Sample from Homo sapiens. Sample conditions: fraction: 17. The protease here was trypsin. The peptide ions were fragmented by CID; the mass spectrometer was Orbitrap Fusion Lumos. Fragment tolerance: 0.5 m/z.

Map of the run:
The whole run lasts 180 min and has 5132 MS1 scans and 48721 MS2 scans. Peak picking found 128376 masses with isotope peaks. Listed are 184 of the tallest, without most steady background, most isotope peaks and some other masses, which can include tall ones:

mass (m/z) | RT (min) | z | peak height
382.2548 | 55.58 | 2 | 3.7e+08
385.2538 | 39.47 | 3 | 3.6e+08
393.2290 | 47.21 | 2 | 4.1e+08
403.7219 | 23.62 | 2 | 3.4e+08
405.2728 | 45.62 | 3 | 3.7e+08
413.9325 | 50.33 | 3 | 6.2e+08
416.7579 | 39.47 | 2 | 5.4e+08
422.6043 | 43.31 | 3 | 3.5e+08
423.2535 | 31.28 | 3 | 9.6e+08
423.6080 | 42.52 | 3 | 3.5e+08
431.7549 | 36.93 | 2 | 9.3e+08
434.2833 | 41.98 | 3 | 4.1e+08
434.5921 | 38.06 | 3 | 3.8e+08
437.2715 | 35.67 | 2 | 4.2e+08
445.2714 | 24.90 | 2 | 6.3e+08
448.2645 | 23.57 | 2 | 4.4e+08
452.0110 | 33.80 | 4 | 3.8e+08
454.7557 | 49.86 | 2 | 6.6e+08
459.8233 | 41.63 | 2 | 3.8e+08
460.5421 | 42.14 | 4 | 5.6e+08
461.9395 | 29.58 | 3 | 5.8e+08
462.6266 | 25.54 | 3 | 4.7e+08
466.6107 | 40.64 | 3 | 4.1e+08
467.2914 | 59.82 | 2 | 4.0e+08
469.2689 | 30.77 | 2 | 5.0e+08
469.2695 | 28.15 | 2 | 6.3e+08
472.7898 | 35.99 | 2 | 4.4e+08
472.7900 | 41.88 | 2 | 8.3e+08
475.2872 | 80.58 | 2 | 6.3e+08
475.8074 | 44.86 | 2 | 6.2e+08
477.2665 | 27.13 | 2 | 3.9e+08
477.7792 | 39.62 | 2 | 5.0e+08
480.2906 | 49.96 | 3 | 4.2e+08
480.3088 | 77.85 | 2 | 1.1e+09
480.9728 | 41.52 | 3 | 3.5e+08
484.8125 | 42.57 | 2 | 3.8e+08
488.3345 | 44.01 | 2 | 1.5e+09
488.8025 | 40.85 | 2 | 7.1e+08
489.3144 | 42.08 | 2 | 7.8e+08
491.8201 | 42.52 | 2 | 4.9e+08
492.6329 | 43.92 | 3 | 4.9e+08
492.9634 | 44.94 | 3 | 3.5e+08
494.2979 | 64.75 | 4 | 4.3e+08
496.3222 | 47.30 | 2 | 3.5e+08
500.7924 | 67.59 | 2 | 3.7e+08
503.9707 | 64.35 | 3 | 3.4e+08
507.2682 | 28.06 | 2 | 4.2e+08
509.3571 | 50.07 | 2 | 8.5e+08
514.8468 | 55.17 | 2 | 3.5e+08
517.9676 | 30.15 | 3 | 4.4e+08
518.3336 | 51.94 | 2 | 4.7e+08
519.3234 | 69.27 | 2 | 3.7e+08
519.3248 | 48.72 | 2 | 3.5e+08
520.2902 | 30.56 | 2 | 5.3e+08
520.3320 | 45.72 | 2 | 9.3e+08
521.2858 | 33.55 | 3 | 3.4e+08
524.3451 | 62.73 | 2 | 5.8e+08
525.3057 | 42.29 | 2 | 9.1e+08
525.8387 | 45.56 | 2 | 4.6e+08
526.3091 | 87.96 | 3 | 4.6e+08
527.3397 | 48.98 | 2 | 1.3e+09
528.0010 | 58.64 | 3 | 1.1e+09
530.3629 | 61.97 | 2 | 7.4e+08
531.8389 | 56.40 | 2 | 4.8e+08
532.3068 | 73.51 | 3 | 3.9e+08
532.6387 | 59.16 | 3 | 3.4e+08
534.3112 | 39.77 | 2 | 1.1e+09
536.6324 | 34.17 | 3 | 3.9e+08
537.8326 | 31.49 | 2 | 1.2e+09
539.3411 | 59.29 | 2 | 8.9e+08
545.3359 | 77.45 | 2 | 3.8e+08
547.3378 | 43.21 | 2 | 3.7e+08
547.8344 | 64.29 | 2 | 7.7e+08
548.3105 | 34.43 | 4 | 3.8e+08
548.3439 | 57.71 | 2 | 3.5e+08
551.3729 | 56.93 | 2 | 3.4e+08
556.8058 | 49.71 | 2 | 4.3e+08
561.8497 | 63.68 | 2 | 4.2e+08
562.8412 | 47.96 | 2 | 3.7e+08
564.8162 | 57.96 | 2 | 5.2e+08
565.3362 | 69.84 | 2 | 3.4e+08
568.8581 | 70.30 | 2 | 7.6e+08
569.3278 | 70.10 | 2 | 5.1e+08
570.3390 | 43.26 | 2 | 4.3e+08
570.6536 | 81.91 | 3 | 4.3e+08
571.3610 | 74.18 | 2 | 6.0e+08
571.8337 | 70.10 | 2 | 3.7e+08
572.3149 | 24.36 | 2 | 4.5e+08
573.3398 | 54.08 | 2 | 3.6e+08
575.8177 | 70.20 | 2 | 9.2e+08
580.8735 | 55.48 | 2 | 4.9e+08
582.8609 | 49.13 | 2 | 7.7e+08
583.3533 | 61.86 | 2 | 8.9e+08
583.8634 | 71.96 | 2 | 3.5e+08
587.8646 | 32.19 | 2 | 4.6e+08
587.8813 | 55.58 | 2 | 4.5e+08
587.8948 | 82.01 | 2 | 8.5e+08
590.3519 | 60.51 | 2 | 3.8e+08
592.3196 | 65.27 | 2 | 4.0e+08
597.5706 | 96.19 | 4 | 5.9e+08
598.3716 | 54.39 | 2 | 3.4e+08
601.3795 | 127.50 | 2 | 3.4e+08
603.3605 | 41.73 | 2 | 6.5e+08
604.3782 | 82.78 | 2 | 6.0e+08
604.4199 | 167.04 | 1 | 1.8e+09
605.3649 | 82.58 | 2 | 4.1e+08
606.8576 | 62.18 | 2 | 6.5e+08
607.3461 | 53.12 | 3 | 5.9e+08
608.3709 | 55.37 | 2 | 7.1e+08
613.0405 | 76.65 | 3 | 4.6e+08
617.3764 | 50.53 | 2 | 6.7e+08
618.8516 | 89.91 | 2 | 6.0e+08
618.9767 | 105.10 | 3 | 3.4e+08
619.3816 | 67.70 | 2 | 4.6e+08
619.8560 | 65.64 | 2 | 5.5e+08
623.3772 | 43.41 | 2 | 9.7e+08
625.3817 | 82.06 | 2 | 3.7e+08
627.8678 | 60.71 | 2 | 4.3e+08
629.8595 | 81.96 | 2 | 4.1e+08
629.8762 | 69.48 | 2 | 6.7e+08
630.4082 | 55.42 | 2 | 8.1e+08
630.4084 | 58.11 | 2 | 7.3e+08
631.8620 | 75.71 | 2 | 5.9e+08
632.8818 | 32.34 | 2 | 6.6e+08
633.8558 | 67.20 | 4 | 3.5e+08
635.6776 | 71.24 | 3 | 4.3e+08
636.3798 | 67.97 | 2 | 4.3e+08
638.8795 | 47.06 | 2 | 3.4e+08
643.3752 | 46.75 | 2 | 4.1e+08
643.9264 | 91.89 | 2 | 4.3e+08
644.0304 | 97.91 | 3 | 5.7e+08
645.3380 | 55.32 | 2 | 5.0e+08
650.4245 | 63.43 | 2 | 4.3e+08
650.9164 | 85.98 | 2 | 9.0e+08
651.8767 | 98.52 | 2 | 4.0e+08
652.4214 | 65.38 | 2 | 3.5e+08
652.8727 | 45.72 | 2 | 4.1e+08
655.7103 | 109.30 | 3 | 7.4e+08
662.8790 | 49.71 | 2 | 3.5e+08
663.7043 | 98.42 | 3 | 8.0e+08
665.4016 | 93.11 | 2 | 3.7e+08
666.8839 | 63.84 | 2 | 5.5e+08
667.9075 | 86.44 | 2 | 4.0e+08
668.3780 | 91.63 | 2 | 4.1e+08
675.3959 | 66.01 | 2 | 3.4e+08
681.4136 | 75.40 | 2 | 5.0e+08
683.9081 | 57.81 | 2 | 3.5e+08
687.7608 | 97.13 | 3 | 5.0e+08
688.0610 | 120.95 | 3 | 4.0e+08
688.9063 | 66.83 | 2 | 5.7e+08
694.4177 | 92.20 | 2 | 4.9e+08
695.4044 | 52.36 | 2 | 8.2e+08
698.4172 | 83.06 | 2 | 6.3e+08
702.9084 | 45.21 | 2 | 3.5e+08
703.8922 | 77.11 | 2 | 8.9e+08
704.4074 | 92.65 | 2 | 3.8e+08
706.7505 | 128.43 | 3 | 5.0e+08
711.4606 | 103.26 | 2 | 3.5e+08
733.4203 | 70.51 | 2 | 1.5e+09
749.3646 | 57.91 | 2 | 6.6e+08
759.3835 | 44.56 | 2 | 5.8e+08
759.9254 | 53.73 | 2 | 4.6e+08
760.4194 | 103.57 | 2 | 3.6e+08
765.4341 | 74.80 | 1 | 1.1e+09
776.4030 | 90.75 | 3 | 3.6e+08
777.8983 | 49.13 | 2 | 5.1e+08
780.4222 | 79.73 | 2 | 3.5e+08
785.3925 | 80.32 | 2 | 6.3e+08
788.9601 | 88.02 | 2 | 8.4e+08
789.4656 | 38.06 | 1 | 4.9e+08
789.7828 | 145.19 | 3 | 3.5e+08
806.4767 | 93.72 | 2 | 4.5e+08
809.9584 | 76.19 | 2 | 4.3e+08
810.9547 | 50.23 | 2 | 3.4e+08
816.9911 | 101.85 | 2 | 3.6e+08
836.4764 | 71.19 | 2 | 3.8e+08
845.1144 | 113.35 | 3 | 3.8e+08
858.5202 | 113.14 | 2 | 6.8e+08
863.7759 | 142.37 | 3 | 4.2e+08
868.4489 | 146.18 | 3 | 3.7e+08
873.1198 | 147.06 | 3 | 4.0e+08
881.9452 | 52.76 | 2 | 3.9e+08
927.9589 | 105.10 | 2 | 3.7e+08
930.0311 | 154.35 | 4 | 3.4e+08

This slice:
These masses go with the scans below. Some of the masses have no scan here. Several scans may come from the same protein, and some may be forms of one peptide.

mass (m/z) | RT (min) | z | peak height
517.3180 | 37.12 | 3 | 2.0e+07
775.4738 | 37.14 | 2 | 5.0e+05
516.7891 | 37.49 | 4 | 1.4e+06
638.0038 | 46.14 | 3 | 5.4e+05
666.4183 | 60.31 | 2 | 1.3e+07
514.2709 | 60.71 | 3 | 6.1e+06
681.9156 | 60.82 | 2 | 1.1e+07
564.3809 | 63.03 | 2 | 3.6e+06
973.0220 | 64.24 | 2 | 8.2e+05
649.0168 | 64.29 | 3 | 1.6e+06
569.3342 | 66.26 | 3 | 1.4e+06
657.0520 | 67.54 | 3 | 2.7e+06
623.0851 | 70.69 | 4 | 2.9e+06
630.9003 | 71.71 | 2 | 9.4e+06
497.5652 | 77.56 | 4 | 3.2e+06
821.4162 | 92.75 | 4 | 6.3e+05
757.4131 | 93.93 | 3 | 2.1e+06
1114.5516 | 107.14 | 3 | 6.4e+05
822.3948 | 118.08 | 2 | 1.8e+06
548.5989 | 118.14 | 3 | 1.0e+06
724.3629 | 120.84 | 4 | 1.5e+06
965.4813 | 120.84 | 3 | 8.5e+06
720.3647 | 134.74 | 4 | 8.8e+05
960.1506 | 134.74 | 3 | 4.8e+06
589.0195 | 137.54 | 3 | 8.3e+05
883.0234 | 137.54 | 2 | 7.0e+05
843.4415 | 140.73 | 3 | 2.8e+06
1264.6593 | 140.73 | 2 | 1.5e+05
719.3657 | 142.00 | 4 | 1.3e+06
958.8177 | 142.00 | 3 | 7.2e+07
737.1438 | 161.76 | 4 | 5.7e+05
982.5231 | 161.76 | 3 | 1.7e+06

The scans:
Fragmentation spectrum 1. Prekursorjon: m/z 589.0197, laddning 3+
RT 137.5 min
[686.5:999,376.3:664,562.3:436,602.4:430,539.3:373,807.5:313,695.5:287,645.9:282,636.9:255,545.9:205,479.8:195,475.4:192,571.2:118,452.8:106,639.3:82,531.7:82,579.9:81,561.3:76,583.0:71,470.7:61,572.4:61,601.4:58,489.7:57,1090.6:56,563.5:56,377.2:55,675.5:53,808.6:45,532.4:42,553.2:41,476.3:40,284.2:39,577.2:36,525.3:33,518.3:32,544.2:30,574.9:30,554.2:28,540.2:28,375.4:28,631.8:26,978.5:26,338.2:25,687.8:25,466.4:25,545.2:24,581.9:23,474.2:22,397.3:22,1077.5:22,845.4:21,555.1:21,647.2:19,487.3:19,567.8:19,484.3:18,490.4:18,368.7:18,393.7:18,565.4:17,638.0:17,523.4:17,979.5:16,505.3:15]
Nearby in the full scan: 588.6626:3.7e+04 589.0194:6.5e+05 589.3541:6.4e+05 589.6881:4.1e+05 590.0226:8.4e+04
Matches:
1. (+229.16)-YFVPAPWLSVK(+229.16) (prob. 0.99)
Explained peaks: 376.3 = y1 | 475.4 = y2 | 562.3 = y3 | 675.5 = y4 | 479.8 = y6^2 | 639.3 = b3 | 807.5 = b5 | 452.8 = b6^2 | 1090.6 = b7 | 545.9 = b7^2 | 602.4 = b8^2 | 645.9 = b9^2 | 695.5 = b10^2 | 636.9 = b9-18^2 | 686.5 = b10-18^2 | 377.2 = y1 isotope | 476.3 = y2 isotope | 563.5 = y3 isotope | 808.6 = b5 isotope

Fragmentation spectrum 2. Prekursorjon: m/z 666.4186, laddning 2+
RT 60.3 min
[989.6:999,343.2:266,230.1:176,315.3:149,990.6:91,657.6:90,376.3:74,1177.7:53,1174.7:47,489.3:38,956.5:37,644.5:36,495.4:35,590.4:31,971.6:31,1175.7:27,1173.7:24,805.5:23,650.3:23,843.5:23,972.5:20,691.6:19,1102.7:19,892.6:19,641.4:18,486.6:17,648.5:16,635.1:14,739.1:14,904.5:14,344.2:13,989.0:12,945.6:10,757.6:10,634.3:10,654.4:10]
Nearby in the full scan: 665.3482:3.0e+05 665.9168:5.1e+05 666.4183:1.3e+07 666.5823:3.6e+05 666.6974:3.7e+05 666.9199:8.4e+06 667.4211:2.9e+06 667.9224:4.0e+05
Matches:
1. (+229.16)-IPSNTTLK(+229.16) (prob. 0.99)
Explained peaks: 376.3 = y1 | 489.3 = y2 | 590.4 = y3 | 805.5 = y5 | 989.6 = y7 | 495.4 = y7^2 | 343.2 = b1 | 641.4 = b4 | 843.5 = b6 | 956.5 = b7 | 971.6 = y7-18 | 315.3 = a1 | 657.6 = prec-18^2 | 990.6 = y7 isotope

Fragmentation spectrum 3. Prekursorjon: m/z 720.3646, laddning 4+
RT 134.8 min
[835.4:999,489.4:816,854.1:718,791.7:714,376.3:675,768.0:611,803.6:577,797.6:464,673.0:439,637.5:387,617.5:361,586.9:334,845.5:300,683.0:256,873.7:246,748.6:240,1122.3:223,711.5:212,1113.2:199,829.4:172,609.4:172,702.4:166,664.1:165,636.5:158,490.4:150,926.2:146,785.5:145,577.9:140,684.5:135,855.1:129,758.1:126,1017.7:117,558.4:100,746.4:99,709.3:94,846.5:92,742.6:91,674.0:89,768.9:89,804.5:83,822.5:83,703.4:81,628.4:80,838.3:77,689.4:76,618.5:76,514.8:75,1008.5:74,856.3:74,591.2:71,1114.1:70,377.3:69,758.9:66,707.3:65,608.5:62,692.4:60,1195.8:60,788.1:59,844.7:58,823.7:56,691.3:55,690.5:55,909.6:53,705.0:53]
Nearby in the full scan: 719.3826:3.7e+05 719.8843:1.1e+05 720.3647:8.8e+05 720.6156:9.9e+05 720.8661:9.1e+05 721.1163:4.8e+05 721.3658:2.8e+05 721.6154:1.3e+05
Matches:
1. (+229.16)-VSC(+57.02)LGVTDDGMAVATGSW(+3.99)DSFLK(+229.16) (prob. 0.90)
Explained peaks: 376.3 = y1 | 489.4 = y2 | 636.5 = y3 | 838.3 = y5 | 514.8 = y6^2 | 586.9 = y8^2 | 637.5 = y9^2 | 673.0 = y10^2 | 758.1 = y12^2 | 909.6 = y15^2 | 1017.7 = y17^2 | 689.4 = b4 | 746.4 = b5 | 845.5 = b6 | 617.5 = b10^2 | 683.0 = b11^2 | 768.0 = b13^2 | 803.6 = b14^2 | 854.1 = b15^2 | 926.2 = b17^2 | 1122.3 = b20^2 | 1195.8 = b21^2 | 1008.5 = y17-18^2 | 709.3 = b12-18^2 | 873.7 = b16-18^2 | 1113.2 = b20-18^2 | 558.4 = y7^2 or b3-18 | 377.3 = y1 isotope | 490.4 = y2 isotope | 846.5 = b6 isotope

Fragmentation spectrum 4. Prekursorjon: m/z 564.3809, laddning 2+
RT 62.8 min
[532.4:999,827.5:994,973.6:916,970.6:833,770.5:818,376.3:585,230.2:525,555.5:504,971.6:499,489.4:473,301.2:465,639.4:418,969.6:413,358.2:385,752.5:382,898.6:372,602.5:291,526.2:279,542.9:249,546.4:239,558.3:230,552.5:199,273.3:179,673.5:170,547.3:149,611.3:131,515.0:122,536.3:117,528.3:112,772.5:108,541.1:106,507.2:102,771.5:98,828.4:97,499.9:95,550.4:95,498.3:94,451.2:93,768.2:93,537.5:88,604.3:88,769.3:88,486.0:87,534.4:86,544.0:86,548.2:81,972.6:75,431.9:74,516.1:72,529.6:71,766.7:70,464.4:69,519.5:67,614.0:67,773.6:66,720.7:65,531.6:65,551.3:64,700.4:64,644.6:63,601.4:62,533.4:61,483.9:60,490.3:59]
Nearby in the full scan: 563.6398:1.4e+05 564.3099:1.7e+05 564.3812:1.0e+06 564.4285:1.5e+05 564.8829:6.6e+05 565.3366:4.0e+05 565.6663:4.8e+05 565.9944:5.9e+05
Matches:
1. (+229.16)-AGPALLK(+229.16) (prob. 0.99)
Explained peaks: 376.3 = y1 | 489.4 = y2 | 602.5 = y3 | 673.5 = y4 | 770.5 = y5 | 827.5 = y6 | 301.2 = b1 | 358.2 = b2 | 526.2 = b4 | 639.4 = b5 | 752.5 = b6 | 273.3 = a1 | 498.3 = a4 | 555.5 = prec-18^2 | 490.3 = y2 isotope | 771.5 = y5 isotope | 828.4 = y6 isotope

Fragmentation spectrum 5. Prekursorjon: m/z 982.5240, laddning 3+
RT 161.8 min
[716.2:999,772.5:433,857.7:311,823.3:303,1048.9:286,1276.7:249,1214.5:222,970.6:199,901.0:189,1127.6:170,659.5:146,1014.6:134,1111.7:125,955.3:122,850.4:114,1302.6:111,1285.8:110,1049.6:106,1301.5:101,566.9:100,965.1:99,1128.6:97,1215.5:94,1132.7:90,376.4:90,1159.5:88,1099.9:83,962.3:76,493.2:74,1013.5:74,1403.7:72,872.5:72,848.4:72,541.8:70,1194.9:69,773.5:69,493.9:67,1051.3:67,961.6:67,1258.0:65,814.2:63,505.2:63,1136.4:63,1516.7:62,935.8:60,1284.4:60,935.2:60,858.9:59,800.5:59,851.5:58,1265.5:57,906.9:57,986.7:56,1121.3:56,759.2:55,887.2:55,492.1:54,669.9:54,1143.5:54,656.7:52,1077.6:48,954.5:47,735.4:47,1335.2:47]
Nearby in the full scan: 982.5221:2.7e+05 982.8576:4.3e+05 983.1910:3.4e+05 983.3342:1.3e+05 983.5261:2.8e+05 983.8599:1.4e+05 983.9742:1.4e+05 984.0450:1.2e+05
Matches:
1. (+229.16)-VYVPALIFGQLLTSSNYDDDEK(+229.16) (prob. 0.90)
Explained peaks: 376.4 = y1 | 505.2 = y2 | 735.4 = y4 | 850.4 = y5 | 1013.5 = y6 | 1127.6 = y7 | 1214.5 = y8 | 1301.5 = y9 | 872.5 = b6 | 1132.7 = b8 | 566.9 = b8^2 | 659.5 = b10^2 | 716.2 = b11^2 | 772.5 = b12^2 | 823.3 = b13^2 | 1048.9 = b17^2 | 1285.8 = b21^2 | 1284.4 = y9-17 | 814.2 = b13-18^2 | 857.7 = b14-18^2 | 901.0 = b15-18^2 | 1276.7 = b21-18^2 | 851.5 = y5 isotope | 1128.6 = y7 isotope | 1215.5 = y8 isotope

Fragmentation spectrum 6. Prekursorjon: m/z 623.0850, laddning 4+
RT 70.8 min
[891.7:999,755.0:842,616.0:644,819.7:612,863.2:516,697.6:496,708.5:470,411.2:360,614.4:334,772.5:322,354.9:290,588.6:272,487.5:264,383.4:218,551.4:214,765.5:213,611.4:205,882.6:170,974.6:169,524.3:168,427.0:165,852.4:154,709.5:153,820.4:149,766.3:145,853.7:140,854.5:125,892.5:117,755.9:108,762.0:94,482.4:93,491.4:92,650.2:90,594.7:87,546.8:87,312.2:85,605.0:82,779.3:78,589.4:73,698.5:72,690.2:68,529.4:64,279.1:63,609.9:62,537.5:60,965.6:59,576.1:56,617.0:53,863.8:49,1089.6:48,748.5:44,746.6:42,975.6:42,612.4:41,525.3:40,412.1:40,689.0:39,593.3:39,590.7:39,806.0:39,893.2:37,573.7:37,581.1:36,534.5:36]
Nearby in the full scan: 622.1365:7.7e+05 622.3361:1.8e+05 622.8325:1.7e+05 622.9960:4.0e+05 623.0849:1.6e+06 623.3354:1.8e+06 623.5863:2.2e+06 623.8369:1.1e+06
Matches:
1. (+229.16)-WISK(+229.16)QEYDESGPSIVHR (prob. 0.99)
Explained peaks: 312.2 = y2 | 411.2 = y3 | 524.3 = y4 | 611.4 = y5 | 708.5 = y6 | 354.9 = y6^2 | 765.5 = y7 | 383.4 = y7^2 | 852.4 = y8 | 427.0 = y8^2 | 491.4 = y9^2 | 529.4 = b2 | 487.5 = b4^2 | 551.4 = b5^2 | 616.0 = b6^2 | 697.6 = b7^2 | 755.0 = b8^2 | 819.7 = b9^2 | 863.2 = b10^2 | 891.7 = b11^2 | 1089.6 = b15^2 | 772.5 = b16^3 | 593.3 = y5-18 | 748.5 = y7-17 | 482.4 = y9-18^2 | 882.6 = b11-18^2 | 974.6 = b13-18^2 | 412.1 = y3 isotope | 525.3 = y4 isotope | 612.4 = y5 isotope | 709.5 = y6 isotope

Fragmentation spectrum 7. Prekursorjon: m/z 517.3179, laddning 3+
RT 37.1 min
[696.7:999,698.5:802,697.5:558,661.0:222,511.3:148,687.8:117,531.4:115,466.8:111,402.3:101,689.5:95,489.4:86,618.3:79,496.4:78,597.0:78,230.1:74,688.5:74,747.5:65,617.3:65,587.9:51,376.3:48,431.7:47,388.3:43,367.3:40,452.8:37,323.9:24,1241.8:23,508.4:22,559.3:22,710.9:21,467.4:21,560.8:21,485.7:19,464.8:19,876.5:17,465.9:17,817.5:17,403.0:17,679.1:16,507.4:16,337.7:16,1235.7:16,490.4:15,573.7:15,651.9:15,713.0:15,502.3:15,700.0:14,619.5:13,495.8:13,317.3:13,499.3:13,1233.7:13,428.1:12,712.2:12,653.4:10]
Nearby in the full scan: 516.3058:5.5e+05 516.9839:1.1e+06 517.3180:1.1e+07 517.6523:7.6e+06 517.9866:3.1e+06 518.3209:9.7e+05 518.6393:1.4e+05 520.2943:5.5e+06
Matches:
1. (+229.16)-SK(+229.16)EEELK(+229.16) (prob. 0.90)
Explained peaks: 376.3 = y1 | 489.4 = y2 | 618.3 = y3 | 747.5 = y4 | 617.3 = y6^2 | 402.3 = b3^2 | 466.8 = b4^2 | 531.4 = b5^2 | 587.9 = b6^2 | 511.3 = prec-18^3 | 490.4 = y2 isotope | 619.5 = y3 isotope

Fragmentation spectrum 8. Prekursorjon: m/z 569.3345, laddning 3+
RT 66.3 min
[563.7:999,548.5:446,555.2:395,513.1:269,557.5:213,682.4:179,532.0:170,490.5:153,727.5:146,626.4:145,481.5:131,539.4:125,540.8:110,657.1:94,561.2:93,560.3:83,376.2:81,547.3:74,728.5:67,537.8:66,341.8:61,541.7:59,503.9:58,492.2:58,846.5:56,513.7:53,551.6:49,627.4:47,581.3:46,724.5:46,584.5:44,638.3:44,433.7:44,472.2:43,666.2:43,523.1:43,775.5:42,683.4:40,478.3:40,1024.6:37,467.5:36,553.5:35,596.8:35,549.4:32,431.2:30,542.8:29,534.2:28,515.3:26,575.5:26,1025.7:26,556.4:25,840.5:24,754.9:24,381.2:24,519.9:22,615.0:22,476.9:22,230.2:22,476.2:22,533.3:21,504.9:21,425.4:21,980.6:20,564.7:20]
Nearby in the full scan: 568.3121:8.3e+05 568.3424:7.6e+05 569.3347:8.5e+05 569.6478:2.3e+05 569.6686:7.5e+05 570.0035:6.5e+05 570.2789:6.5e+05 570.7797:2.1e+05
Matches:
1. (+229.16)-TIHTPSLTSYK(+229.16) (prob. 0.99)
Explained peaks: 376.2 = y1 | 539.4 = y2 | 626.4 = y3 | 727.5 = y4 | 840.5 = y5 | 1024.6 = y7 | 513.1 = y7^2 | 581.3 = b3 | 682.4 = b4 | 490.5 = b7^2 | 540.8 = b8^2 | 584.5 = b9^2 | 481.5 = b7-18^2 | 532.0 = b8-18^2 | 657.1 = b10-18^2 | 627.4 = y3 isotope | 683.4 = b4 isotope | 728.5 = y4 isotope | 1025.7 = y7 isotope

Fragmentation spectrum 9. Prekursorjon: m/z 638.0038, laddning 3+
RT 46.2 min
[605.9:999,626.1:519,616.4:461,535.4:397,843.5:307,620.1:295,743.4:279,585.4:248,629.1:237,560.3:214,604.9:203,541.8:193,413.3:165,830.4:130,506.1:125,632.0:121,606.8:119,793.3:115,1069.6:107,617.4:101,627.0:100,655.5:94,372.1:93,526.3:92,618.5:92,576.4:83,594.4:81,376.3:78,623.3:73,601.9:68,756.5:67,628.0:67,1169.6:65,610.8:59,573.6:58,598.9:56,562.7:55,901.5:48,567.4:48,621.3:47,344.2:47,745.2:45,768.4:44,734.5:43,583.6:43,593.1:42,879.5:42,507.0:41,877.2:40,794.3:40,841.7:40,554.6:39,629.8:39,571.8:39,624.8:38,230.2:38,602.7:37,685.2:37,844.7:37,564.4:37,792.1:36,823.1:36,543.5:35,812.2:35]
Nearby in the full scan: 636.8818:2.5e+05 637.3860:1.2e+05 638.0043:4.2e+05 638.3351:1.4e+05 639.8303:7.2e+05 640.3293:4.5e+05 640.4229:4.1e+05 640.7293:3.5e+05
Matches:
1. (+229.16)-PSQLSTPAASPSASEPR (prob. 0.99)
Explained peaks: 743.4 = y7 | 830.4 = y8 | 901.5 = y9 | 1069.6 = y11 | 535.4 = y11^2 | 793.3 = y16^2 | 655.5 = b4 | 843.5 = b6 | 541.8 = b9^2 | 1169.6 = b10 | 585.4 = b10^2 | 756.5 = b14^2 | 526.3 = y11-18^2 | 576.4 = b10-18^2 | 632.0 = prec-18^3 | 844.7 = b6 isotope

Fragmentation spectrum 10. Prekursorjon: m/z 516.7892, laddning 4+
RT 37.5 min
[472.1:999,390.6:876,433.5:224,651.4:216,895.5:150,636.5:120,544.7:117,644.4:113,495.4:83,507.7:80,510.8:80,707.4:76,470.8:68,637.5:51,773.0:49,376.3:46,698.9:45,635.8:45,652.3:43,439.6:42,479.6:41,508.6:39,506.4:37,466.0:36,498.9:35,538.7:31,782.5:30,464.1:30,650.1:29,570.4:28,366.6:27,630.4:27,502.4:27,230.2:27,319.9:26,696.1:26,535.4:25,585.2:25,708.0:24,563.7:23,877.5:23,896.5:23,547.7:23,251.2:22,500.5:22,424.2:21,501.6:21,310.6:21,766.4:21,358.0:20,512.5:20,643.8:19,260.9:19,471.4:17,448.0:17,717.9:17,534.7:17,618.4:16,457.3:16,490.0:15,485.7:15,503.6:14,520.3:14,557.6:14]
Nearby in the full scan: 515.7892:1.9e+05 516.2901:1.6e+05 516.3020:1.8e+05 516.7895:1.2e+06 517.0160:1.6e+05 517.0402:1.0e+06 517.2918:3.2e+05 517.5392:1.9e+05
Matches:
1. (+229.16)-RDVK(+229.16)PDEDMSGK(+229.16) (prob. 0.99)
Explained peaks: 376.3 = y1 | 651.4 = y4 | 766.4 = y5 | 895.5 = y6 | 782.5 = y10^2 | 390.6 = b6^3 | 707.4 = b8^2 | 472.1 = b8^3 | 773.0 = b9^2 | 544.7 = b10^3 | 433.5 = y2 or b7^3 | 652.3 = y4 isotope | 896.5 = y6 isotope

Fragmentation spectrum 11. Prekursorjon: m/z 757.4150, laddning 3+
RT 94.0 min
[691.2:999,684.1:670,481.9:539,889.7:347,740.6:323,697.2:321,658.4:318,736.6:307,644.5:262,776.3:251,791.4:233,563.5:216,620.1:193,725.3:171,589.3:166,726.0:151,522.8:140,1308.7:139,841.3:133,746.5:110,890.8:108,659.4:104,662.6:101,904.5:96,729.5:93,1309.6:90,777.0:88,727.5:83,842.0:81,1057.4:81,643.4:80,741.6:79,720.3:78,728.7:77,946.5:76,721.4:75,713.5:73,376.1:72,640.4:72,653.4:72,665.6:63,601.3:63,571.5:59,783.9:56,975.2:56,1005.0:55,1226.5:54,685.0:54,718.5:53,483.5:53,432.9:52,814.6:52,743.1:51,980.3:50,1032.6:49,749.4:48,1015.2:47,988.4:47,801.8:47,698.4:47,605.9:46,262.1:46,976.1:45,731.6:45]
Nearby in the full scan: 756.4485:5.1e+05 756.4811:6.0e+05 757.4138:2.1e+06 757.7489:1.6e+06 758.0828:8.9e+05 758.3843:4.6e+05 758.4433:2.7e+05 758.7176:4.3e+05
Matches:
1. (+229.16)-K(+229.16)YPDYIQIAMPTESR (prob. 0.99)
Explained peaks: 262.1 = y2 | 589.3 = y5 | 720.3 = y6 | 791.4 = y7 | 904.5 = y8 | 1032.6 = y9 | 1308.7 = y11 | 481.9 = b4^2 | 563.5 = b5^2 | 620.1 = b6^2 | 684.1 = b7^2 | 740.6 = b8^2 | 776.3 = b9^2 | 841.3 = b10^2 | 889.7 = b11^2 | 1005.0 = b13^2 | 731.6 = b8-18^2 | 1309.6 = y11 isotope

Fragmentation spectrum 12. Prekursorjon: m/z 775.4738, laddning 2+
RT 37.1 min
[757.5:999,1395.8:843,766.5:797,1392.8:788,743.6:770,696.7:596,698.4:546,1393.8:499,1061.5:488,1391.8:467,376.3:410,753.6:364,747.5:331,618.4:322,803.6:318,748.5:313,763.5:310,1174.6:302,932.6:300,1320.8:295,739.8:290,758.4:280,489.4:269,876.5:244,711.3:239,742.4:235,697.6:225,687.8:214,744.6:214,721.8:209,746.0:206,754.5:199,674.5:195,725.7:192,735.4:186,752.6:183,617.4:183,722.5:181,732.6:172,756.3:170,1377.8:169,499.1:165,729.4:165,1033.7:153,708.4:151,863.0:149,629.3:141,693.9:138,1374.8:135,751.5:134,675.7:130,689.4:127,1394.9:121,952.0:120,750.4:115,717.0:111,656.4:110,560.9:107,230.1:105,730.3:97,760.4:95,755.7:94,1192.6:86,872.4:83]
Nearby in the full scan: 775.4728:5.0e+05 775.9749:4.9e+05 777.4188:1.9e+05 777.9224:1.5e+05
The same neutral mass as scan 7, in a different charge state and at about the same time. The peaks in common include scan 7's y1, y2, y3, y4 and y6^2.
Matches:
1. (+229.16)-SK(+229.16)EEELK(+229.16) (prob. 0.99)
Explained peaks: 376.3 = y1 | 489.4 = y2 | 618.4 = y3 | 747.5 = y4 | 876.5 = y5 | 617.4 = y6^2 | 674.5 = b2 | 803.6 = b3 | 932.6 = b4 | 1061.5 = b5 | 1174.6 = b6 | 766.5 = prec-18^2

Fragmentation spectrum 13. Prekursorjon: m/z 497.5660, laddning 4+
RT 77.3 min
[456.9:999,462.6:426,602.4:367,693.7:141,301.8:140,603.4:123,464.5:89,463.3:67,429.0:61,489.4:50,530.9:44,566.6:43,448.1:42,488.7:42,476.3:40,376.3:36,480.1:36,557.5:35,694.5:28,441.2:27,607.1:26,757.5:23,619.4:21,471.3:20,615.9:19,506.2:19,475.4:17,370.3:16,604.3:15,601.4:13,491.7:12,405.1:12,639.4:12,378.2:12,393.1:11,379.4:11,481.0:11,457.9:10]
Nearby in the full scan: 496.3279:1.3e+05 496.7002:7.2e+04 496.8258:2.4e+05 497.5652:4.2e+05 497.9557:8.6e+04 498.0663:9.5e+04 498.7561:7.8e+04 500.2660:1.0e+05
Matches:
1. (+229.16)-AEITLVATK(+229.16)PEK(+229.16) (prob. 0.99)
Explained peaks: 376.3 = y1 | 602.4 = y3 | 301.8 = y3^2 | 530.9 = y5^2 | 566.6 = y6^2 | 757.5 = b5 | 429.0 = b6^2 | 464.5 = b7^2 | 693.7 = b9^2 | 603.4 = y3 isotope

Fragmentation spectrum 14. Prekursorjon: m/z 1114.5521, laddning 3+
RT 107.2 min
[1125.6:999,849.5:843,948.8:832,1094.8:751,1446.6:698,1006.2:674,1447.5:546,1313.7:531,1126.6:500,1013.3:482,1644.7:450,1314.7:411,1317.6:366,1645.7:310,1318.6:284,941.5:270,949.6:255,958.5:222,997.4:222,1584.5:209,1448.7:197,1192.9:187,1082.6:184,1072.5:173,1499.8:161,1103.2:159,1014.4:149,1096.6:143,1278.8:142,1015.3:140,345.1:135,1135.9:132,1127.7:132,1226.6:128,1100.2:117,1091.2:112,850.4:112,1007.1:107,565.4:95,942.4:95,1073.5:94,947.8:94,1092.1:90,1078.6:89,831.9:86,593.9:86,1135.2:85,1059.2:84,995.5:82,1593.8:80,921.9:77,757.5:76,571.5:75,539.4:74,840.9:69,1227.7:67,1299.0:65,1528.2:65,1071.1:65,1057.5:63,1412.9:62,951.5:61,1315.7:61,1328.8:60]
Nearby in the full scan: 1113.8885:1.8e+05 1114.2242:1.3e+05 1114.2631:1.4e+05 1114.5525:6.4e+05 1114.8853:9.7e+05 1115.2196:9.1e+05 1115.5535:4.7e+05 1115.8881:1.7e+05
Matches:
1. (+229.16)-DPSSNDINGGMEPTPSTVSTPSPSADLLGLR (prob. 0.90)
Explained peaks: 571.5 = y5 | 941.5 = y9 | 1125.6 = y11 | 1226.6 = y12 | 1313.7 = y13 | 1412.9 = y14 | 849.5 = y17^2 | 948.8 = y19^2 | 1013.3 = y20^2 | 1078.6 = y21^2 | 1135.9 = y23^2 | 1192.9 = y24^2 | 958.5 = b7 | 1072.5 = b8 | 565.4 = b9^2 | 593.9 = b10^2 | 1317.6 = b11 | 1446.6 = b12 | 1644.7 = b14 | 1328.8 = b25^2 | 1528.2 = b29^2 | 1584.5 = b30^2 | 1006.2 = b18-18^2 | 1100.2 = b20-18^2 | 345.1 = y3 or b1 | 942.4 = y9 isotope | 1073.5 = b8 isotope | 1126.6 = y11 isotope | 1227.7 = y12 isotope | 1314.7 = y13 isotope | 1318.6 = b11 isotope | 1447.5 = b12 isotope | 1645.7 = b14 isotope

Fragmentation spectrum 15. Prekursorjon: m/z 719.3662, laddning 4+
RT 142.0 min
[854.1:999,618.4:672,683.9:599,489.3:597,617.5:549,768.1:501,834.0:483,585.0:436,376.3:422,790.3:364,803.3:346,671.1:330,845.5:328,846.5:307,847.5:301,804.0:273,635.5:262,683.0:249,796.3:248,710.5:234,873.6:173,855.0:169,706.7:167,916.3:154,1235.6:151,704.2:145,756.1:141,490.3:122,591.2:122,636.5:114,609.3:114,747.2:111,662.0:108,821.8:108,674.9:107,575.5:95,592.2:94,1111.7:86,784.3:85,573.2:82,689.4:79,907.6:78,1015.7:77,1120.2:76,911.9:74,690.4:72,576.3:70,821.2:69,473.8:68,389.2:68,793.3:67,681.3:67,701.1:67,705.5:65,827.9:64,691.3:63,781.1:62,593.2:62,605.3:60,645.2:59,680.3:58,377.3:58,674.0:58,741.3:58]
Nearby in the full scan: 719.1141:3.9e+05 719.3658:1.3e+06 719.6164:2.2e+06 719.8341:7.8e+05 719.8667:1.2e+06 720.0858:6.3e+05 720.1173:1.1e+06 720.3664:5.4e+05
Compared with scan 3, this peptide measures about 3.99 Da lighter. The peaks in common include scan 3's b4, b6, b11^2, b13^2, b14^2, b15^2, y1 and y2. Moved by the same mass, divided by the ion's charge: scan 3's b20^2 to 1120.2, y8^2 to 585.0, y9^2 to 635.5, y10^2 to 671.1, y12^2 to 756.1.
Matches:
1. (+229.16)-VSC(+57.02)LGVTDDGMAVATGSWDSFLK(+229.16) (prob. 0.99)
Explained peaks: 376.3 = y1 | 489.3 = y2 | 1111.7 = y7 | 585.0 = y8^2 | 635.5 = y9^2 | 671.1 = y10^2 | 756.1 = y12^2 | 821.8 = y13^2 | 907.6 = y15^2 | 1015.7 = y17^2 | 689.4 = b4 | 845.5 = b6 | 683.0 = b11^2 | 768.1 = b13^2 | 803.3 = b14^2 | 854.1 = b15^2 | 1120.2 = b20^2 | 618.4 = y3-18 | 705.5 = y4-18 | 674.0 = b11-18^2 | 873.6 = b16-18^2 | 377.3 = y1 isotope | 490.3 = y2 isotope

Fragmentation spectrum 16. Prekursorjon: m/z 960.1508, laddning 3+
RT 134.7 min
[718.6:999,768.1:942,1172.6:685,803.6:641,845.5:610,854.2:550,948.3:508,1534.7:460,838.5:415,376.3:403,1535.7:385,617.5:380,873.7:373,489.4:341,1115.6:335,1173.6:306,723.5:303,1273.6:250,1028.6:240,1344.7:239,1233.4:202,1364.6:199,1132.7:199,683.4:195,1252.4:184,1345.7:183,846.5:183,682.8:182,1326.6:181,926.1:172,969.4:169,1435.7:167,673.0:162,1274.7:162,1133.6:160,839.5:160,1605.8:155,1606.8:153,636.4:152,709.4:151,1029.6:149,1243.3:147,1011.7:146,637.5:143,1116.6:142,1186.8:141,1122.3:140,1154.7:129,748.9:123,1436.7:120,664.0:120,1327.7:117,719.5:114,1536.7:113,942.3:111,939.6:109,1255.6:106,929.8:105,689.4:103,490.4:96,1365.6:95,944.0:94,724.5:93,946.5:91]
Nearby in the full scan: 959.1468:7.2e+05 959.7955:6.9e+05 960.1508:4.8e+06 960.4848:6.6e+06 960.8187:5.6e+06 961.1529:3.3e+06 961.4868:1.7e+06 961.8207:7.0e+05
Same neutral mass as scan 3, at another charge and at about the same time. The peaks in common include that scan's b15^2, b17^2, b20^2, y1, y2, y3, y5 and y10^2.
Matches:
1. (+229.16)-VSC(+57.02)LGVTDDGMAVATGSW(+3.99)DSFLK(+229.16) (prob. 0.90)
Explained peaks: 376.3 = y1 | 489.4 = y2 | 636.4 = y3 | 723.5 = y4 | 838.5 = y5 | 1028.6 = y6 | 1115.6 = y7 | 1172.6 = y8 | 1273.6 = y9 | 1344.7 = y10 | 673.0 = y10^2 | 689.4 = b4 | 845.5 = b6 | 946.5 = b7 | 617.5 = b10^2 | 1364.6 = b11 | 682.8 = b11^2 | 1435.7 = b12 | 718.6 = b12^2 | 1534.7 = b13 | 768.1 = b13^2 | 1605.8 = b14 | 803.6 = b14^2 | 854.2 = b15^2 | 926.1 = b17^2 | 1122.3 = b20^2 | 1252.4 = b22^2 | 1154.7 = y8-18 | 1255.6 = y9-18 | 1326.6 = y10-18 | 748.9 = y12-18^2 | 709.4 = b12-18^2 | 1243.3 = b22-18^2 | 490.4 = y2 isotope | 724.5 = y4 isotope | 839.5 = y5 isotope | 846.5 = b6 isotope | 1029.6 = y6 isotope | 1116.6 = y7 isotope | 1173.6 = y8 isotope | 1274.7 = y9 isotope | 1345.7 = y10 isotope | 1365.6 = b11 isotope | 1436.7 = b12 isotope | 1535.7 = b13 isotope | 1606.8 = b14 isotope

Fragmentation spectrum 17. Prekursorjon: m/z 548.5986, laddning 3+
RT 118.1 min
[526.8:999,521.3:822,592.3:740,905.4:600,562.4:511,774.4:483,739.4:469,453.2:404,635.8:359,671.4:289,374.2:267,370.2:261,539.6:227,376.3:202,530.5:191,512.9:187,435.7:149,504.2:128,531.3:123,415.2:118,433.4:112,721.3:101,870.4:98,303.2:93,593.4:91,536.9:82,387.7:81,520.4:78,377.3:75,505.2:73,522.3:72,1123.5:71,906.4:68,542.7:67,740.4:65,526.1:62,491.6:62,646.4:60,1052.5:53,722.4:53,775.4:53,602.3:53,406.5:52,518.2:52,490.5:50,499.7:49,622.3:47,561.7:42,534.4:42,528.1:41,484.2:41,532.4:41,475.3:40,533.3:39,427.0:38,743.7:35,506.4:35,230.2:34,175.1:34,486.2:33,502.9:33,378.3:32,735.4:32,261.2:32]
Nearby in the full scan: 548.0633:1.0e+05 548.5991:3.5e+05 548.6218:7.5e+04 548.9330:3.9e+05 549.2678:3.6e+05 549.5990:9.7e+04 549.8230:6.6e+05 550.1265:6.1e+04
Matches:
1. (+229.16)-DWDQMFAFAQR (prob. 0.99)
Explained peaks: 175.1 = y1 | 303.2 = y2 | 374.2 = y3 | 521.3 = y4 | 261.2 = y4^2 | 592.3 = y5 | 739.4 = y6 | 370.2 = y6^2 | 870.4 = y7 | 435.7 = y7^2 | 646.4 = b3 | 774.4 = b4 | 387.7 = b4^2 | 905.4 = b5 | 453.2 = b5^2 | 1052.5 = b6 | 526.8 = b6^2 | 1123.5 = b7 | 562.4 = b7^2 | 635.8 = b8^2 | 671.4 = b9^2 | 735.4 = b10^2 | 504.2 = y4-17 | 522.3 = y4 isotope | 593.4 = y5 isotope | 740.4 = y6 isotope | 775.4 = b4 isotope | 906.4 = b5 isotope

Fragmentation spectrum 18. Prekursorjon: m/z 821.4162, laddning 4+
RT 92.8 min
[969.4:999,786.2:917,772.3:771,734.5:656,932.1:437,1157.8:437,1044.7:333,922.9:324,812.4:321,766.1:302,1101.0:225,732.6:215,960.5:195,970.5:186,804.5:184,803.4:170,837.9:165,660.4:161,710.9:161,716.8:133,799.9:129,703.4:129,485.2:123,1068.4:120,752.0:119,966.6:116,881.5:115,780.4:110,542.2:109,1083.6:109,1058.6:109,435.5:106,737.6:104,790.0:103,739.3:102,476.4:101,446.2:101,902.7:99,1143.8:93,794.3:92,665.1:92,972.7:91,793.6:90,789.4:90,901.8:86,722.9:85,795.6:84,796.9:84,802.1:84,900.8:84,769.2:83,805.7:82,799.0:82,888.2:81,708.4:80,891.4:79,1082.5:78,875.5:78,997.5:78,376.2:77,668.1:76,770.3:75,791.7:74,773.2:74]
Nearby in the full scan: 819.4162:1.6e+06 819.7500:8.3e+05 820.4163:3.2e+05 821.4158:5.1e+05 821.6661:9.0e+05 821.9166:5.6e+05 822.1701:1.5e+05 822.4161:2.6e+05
Matches:
1. (+229.16)-ASEYITDVHSNDLSTPQILPSNEGVNPR (prob. 0.90)
Explained peaks: 485.2 = y4 | 542.2 = y5 | 969.4 = y9 | 1082.5 = y10 | 710.9 = y13^2 | 793.6 = b5 | 837.9 = b13^2 | 881.5 = b14^2 | 932.1 = b15^2 | 1044.7 = b17^2 | 1101.0 = b18^2 | 1157.8 = b19^2 | 922.9 = y25^3 or b15-18^2 | 970.5 = y9 isotope

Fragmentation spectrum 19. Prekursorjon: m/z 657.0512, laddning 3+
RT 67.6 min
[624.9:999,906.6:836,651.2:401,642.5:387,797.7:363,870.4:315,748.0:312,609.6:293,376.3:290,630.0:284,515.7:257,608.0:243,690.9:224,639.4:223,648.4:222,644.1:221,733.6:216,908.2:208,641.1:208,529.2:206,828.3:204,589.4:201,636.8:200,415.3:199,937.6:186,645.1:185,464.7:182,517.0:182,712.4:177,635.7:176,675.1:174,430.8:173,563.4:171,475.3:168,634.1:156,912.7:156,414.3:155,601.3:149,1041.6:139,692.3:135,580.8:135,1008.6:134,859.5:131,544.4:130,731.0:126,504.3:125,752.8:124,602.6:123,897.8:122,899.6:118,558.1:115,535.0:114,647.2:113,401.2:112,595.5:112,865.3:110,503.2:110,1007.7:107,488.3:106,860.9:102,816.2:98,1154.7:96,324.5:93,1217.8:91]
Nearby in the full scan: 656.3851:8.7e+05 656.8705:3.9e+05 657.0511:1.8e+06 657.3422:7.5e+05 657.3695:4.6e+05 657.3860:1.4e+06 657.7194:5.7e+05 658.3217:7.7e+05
Matches:
1. (+229.16)-LK(+229.16)EVEC(+57.02)YNVK(+229.16) (prob. 0.99)
Explained peaks: 376.3 = y1 | 475.3 = y2 | 589.4 = y3 | 912.7 = y5 | 1041.6 = y6 | 635.7 = y8^2 | 415.3 = b3^2 | 1217.8 = b6 | 609.6 = b6^2 | 690.9 = b7^2 | 748.0 = b8^2 | 797.7 = b9^2 | 651.2 = prec-18^3

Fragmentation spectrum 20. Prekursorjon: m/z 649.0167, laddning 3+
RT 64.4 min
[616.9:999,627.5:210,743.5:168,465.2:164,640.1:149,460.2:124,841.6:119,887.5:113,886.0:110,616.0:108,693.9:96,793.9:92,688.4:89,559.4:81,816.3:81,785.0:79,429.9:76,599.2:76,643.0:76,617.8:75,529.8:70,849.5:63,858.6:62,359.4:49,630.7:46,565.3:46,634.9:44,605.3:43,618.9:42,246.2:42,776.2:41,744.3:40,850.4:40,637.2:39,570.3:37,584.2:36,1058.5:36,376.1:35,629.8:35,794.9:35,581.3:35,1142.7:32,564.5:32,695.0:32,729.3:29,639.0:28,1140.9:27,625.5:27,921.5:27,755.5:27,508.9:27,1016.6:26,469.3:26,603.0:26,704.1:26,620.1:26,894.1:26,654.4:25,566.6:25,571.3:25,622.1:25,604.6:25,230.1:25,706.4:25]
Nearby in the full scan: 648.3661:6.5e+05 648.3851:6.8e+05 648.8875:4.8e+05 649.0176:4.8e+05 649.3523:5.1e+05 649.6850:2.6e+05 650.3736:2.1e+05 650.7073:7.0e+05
Matches:
1. (+229.16)-VIQC(+57.02)QAEAQEVTIAR (prob. 0.99)
Explained peaks: 246.2 = y2 | 359.4 = y3 | 460.2 = y4 | 559.4 = y5 | 816.3 = y7 | 887.5 = y8 | 1016.6 = y9 | 508.9 = y9^2 | 570.3 = b3 | 858.6 = b5 | 465.2 = b6^2 | 1058.5 = b7 | 693.9 = b10^2 | 793.9 = b12^2 | 886.0 = b14^2 | 688.4 = y6 or y12^2 | 743.5 = b11^2 or y13-18^2 | 841.6 = b13-18^2 or b5-17

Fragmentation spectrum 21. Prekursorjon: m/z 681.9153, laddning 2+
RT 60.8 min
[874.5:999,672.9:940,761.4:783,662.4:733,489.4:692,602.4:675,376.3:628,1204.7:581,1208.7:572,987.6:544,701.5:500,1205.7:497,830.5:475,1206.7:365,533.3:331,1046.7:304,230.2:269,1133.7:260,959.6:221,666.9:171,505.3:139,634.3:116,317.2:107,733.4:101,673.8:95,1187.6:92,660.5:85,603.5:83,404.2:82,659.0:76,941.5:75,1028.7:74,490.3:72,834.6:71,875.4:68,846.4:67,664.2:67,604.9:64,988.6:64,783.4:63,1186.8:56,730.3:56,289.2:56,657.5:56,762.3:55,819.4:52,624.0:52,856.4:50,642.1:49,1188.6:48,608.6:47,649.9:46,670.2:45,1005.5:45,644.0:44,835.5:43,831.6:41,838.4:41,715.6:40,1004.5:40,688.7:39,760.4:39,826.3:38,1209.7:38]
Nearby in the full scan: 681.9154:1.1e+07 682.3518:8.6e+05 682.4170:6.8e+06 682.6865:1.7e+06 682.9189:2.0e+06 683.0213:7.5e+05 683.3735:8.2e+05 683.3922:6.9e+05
Matches:
1. (+229.16)-SSEEVILK(+229.16) (prob. 0.99)
Explained peaks: 489.4 = y2 | 602.4 = y3 | 701.5 = y4 | 830.5 = y5 | 959.6 = y6 | 1046.7 = y7 | 317.2 = b1 | 404.2 = b2 | 533.3 = b3 | 662.4 = b4 | 761.4 = b5 | 874.5 = b6 | 987.6 = b7 | 941.5 = y6-18 | 1028.7 = y7-18 | 856.4 = b6-18 | 289.2 = a1 | 505.3 = a3 | 634.3 = a4 | 733.4 = a5 | 376.3 = y1 or a2 | 672.9 = prec-18^2 | 490.3 = y2 isotope | 603.5 = y3 isotope | 762.3 = b5 isotope | 831.6 = y5 isotope | 875.4 = b6 isotope | 988.6 = b7 isotope

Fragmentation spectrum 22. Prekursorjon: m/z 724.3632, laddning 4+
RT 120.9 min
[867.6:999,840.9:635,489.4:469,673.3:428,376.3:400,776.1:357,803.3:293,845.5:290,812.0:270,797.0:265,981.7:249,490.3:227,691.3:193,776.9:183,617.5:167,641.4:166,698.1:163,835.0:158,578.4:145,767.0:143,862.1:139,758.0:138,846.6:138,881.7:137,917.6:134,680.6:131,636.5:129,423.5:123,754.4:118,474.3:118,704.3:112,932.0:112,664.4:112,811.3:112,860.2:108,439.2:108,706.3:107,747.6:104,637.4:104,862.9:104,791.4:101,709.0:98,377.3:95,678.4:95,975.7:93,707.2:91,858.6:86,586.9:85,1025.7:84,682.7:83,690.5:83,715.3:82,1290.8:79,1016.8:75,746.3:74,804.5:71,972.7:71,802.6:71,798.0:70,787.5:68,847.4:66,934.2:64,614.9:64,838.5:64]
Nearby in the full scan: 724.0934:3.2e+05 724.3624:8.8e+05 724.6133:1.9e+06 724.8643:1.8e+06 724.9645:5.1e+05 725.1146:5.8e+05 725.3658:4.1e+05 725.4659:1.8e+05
Compared with scan 16, this peptide measures about 15.99 Da heavier. Recurring here: scan 16's b6, y1, y2, y3, y5 and y10^2. Moved by the same mass, divided by the ion's charge: scan 16's b13^2 to 776.1, b15^2 to 862.1, b17^2 to 934.2.
Matches:
1. (+229.16)-VSC(+57.02)LGVTDDGM(+15.99)AVATGSW(+3.99)DSFLK(+229.16) (prob. 0.85)
Explained peaks: 376.3 = y1 | 489.4 = y2 | 636.5 = y3 | 838.5 = y5 | 586.9 = y8^2 | 673.3 = y10^2 | 758.0 = y12^2 | 860.2 = y14^2 | 917.6 = y15^2 | 1025.7 = y17^2 | 746.3 = b5 | 845.5 = b6 | 776.1 = b13^2 | 862.1 = b15^2 | 934.2 = b17^2 | 767.0 = b13-18^2 | 802.6 = b14-18^2 | 377.3 = y1 isotope | 846.6 = b6 isotope

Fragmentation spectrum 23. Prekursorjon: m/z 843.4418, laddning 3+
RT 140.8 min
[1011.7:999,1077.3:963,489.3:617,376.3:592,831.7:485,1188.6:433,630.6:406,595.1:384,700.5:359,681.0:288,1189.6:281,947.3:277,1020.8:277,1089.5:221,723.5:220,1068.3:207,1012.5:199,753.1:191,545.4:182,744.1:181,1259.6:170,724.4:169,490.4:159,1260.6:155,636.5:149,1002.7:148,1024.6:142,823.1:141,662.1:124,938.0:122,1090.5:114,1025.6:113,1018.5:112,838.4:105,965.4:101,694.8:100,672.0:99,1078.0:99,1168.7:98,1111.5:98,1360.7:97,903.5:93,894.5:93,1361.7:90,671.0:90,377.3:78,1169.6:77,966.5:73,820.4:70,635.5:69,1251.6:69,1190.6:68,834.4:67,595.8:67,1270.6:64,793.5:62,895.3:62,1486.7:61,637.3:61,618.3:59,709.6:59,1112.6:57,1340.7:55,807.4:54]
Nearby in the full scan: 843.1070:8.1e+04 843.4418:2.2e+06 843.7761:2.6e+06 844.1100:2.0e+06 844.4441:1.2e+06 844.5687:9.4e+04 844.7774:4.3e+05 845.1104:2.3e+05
Against scan 15, the neutral mass is about 346.13 Da lighter. Recurring here: scan 15's y1, y2, y7, y9^2 and y10^2. Shifted by that mass, divided by the ion's charge: that scan's b13^2 to 595.1 (b10^2 here), b14^2 to 630.6 (b11^2 here), b15^2 to 681.0 (b12^2 here), b20^2 to 947.3 (b17^2 here).
Matches:
1. (+229.16)-LGVTDDGMAVATGSWDSFLK(+229.16) (prob. 0.99)
Explained peaks: 376.3 = y1 | 489.3 = y2 | 636.5 = y3 | 723.5 = y4 | 838.4 = y5 | 1024.6 = y6 | 1111.5 = y7 | 1168.7 = y8 | 635.5 = y9^2 | 1340.7 = y10 | 671.0 = y10^2 | 965.4 = y16^2 | 1018.5 = b8 | 1089.5 = b9 | 545.4 = b9^2 | 1188.6 = b10 | 595.1 = b10^2 | 1259.6 = b11 | 630.6 = b11^2 | 1360.7 = b12 | 681.0 = b12^2 | 709.6 = b13^2 | 753.1 = b14^2 | 903.5 = b16^2 | 947.3 = b17^2 | 1020.8 = b18^2 | 1077.3 = b19^2 | 820.4 = y5-18 | 1251.6 = y9-18 | 662.1 = y10-18^2 | 672.0 = b12-18^2 | 700.5 = b13-18^2 | 1486.7 = b14-18 | 744.1 = b14-18^2 | 894.5 = b16-18^2 | 938.0 = b17-18^2 | 1011.7 = b18-18^2 | 1068.3 = b19-18^2 | 377.3 = y1 isotope | 490.4 = y2 isotope | 637.3 = y3 isotope | 1025.6 = y6 isotope | 1090.5 = b9 isotope | 1112.6 = y7 isotope | 1169.6 = y8 isotope | 1189.6 = b10 isotope | 1260.6 = b11 isotope | 1361.7 = b12 isotope

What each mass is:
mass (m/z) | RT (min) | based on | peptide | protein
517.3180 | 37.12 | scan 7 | (+229.16)-SK(+229.16)EEELK(+229.16) | KTN1 (or a close relative)
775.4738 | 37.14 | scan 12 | (+229.16)-SK(+229.16)EEELK(+229.16) | KTN1 (or a close relative)
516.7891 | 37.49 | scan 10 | (+229.16)-RDVK(+229.16)PDEDMSGK(+229.16) | KIAA1217
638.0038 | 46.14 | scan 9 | (+229.16)-PSQLSTPAASPSASEPR | FBXW9
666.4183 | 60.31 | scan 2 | (+229.16)-IPSNTTLK(+229.16) | USP33
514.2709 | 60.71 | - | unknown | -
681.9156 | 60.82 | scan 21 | (+229.16)-SSEEVILK(+229.16) | THEM4
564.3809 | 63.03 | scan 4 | (+229.16)-AGPALLK(+229.16) | FBXW9
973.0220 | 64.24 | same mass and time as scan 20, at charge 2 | (+229.16)-VIQC(+57.02)QAEAQEVTIAR | BROX
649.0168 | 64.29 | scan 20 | (+229.16)-VIQC(+57.02)QAEAQEVTIAR | BROX
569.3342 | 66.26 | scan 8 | (+229.16)-TIHTPSLTSYK(+229.16) | KIAA1217
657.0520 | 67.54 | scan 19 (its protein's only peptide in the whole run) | (+229.16)-LK(+229.16)EVEC(+57.02)YNVK(+229.16) | KBTBD6 (rests on one peptide)
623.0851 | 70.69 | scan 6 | (+229.16)-WISK(+229.16)QEYDESGPSIVHR | ACTB (or a close relative)
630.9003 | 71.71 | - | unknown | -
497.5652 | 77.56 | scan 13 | (+229.16)-AEITLVATK(+229.16)PEK(+229.16) | COPG2
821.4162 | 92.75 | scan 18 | (+229.16)-ASEYITDVHSNDLSTPQILPSNEGVNPR | USP33
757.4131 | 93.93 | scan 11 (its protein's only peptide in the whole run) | (+229.16)-K(+229.16)YPDYIQIAMPTESR | SGMS2 (rests on one peptide)
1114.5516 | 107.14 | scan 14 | (+229.16)-DPSSNDINGGMEPTPSTVSTPSPSADLLGLR | AP2A1
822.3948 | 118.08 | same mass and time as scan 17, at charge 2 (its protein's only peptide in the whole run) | (+229.16)-DWDQMFAFAQR | CYP27B1 (rests on one peptide)
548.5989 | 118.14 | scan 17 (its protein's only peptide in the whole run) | (+229.16)-DWDQMFAFAQR | CYP27B1 (rests on one peptide)
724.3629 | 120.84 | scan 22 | (+229.16)-VSC(+57.02)LGVTDDGM(+15.99)AVATGSW(+3.99)DSFLK(+229.16) | GNB2 (or a close relative)
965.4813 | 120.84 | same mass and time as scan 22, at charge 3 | (+229.16)-VSC(+57.02)LGVTDDGM(+15.99)AVATGSW(+3.99)DSFLK(+229.16) | GNB2 (or a close relative)
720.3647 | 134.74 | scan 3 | (+229.16)-VSC(+57.02)LGVTDDGMAVATGSW(+3.99)DSFLK(+229.16) | GNB2 (or a close relative)
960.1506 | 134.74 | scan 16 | (+229.16)-VSC(+57.02)LGVTDDGMAVATGSW(+3.99)DSFLK(+229.16) | GNB2 (or a close relative)
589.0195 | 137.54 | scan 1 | (+229.16)-YFVPAPWLSVK(+229.16) | AP2A1 (or a close relative)
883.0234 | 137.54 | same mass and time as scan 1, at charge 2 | (+229.16)-YFVPAPWLSVK(+229.16) | AP2A1 (or a close relative)
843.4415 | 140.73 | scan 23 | (+229.16)-LGVTDDGMAVATGSWDSFLK(+229.16) | GNB2 (or a close relative)
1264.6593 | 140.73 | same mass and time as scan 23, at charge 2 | (+229.16)-LGVTDDGMAVATGSWDSFLK(+229.16) | GNB2 (or a close relative)
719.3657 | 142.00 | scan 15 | (+229.16)-VSC(+57.02)LGVTDDGMAVATGSWDSFLK(+229.16) | GNB2 (or a close relative)
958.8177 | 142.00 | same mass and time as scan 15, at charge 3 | (+229.16)-VSC(+57.02)LGVTDDGMAVATGSWDSFLK(+229.16) | GNB2 (or a close relative)
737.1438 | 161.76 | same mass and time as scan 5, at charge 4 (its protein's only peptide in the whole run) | (+229.16)-VYVPALIFGQLLTSSNYDDDEK(+229.16) | TOP2B (rests on one peptide)
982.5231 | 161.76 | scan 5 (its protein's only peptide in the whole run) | (+229.16)-VYVPALIFGQLLTSSNYDDDEK(+229.16) | TOP2B (rests on one peptide)

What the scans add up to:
- Scans 1 and 14: 2 peptides of AP-2 complex subunit alpha-1 (AP2A1, O95782). These scans cover residues 250-260 and 634-664 of its 977 residues. 1 of the peptides could also come from a close relative.
- Scans 2 and 18: 2 peptides of Ubiquitin carboxyl-terminal hydrolase 33 (USP33, Q8TEY7). These scans cover residues 152-159 and 408-435 of its 942 residues.
- Scans 3, 15, 16, 22 and 23: 2 peptides of Guanine nucleotide-binding protein G(I)/G(S)/G(T) subunit beta-2 (GNB2, P62879). These scans cover residues 315-337 of its 340 residues. Each could also come from a close relative.
- Scans 4 and 9: 2 peptides of F-box/WD repeat-containing protein 9 (FBXW9, Q5XUX1). These scans cover residues 50-66 and 295-301 of its 458 residues.
- Scans 8 and 10: 2 peptides of Sickle tail protein homolog (KIAA1217, Q5T5P2). These scans cover residues 371-382 and 1915-1925 of its 1943 residues.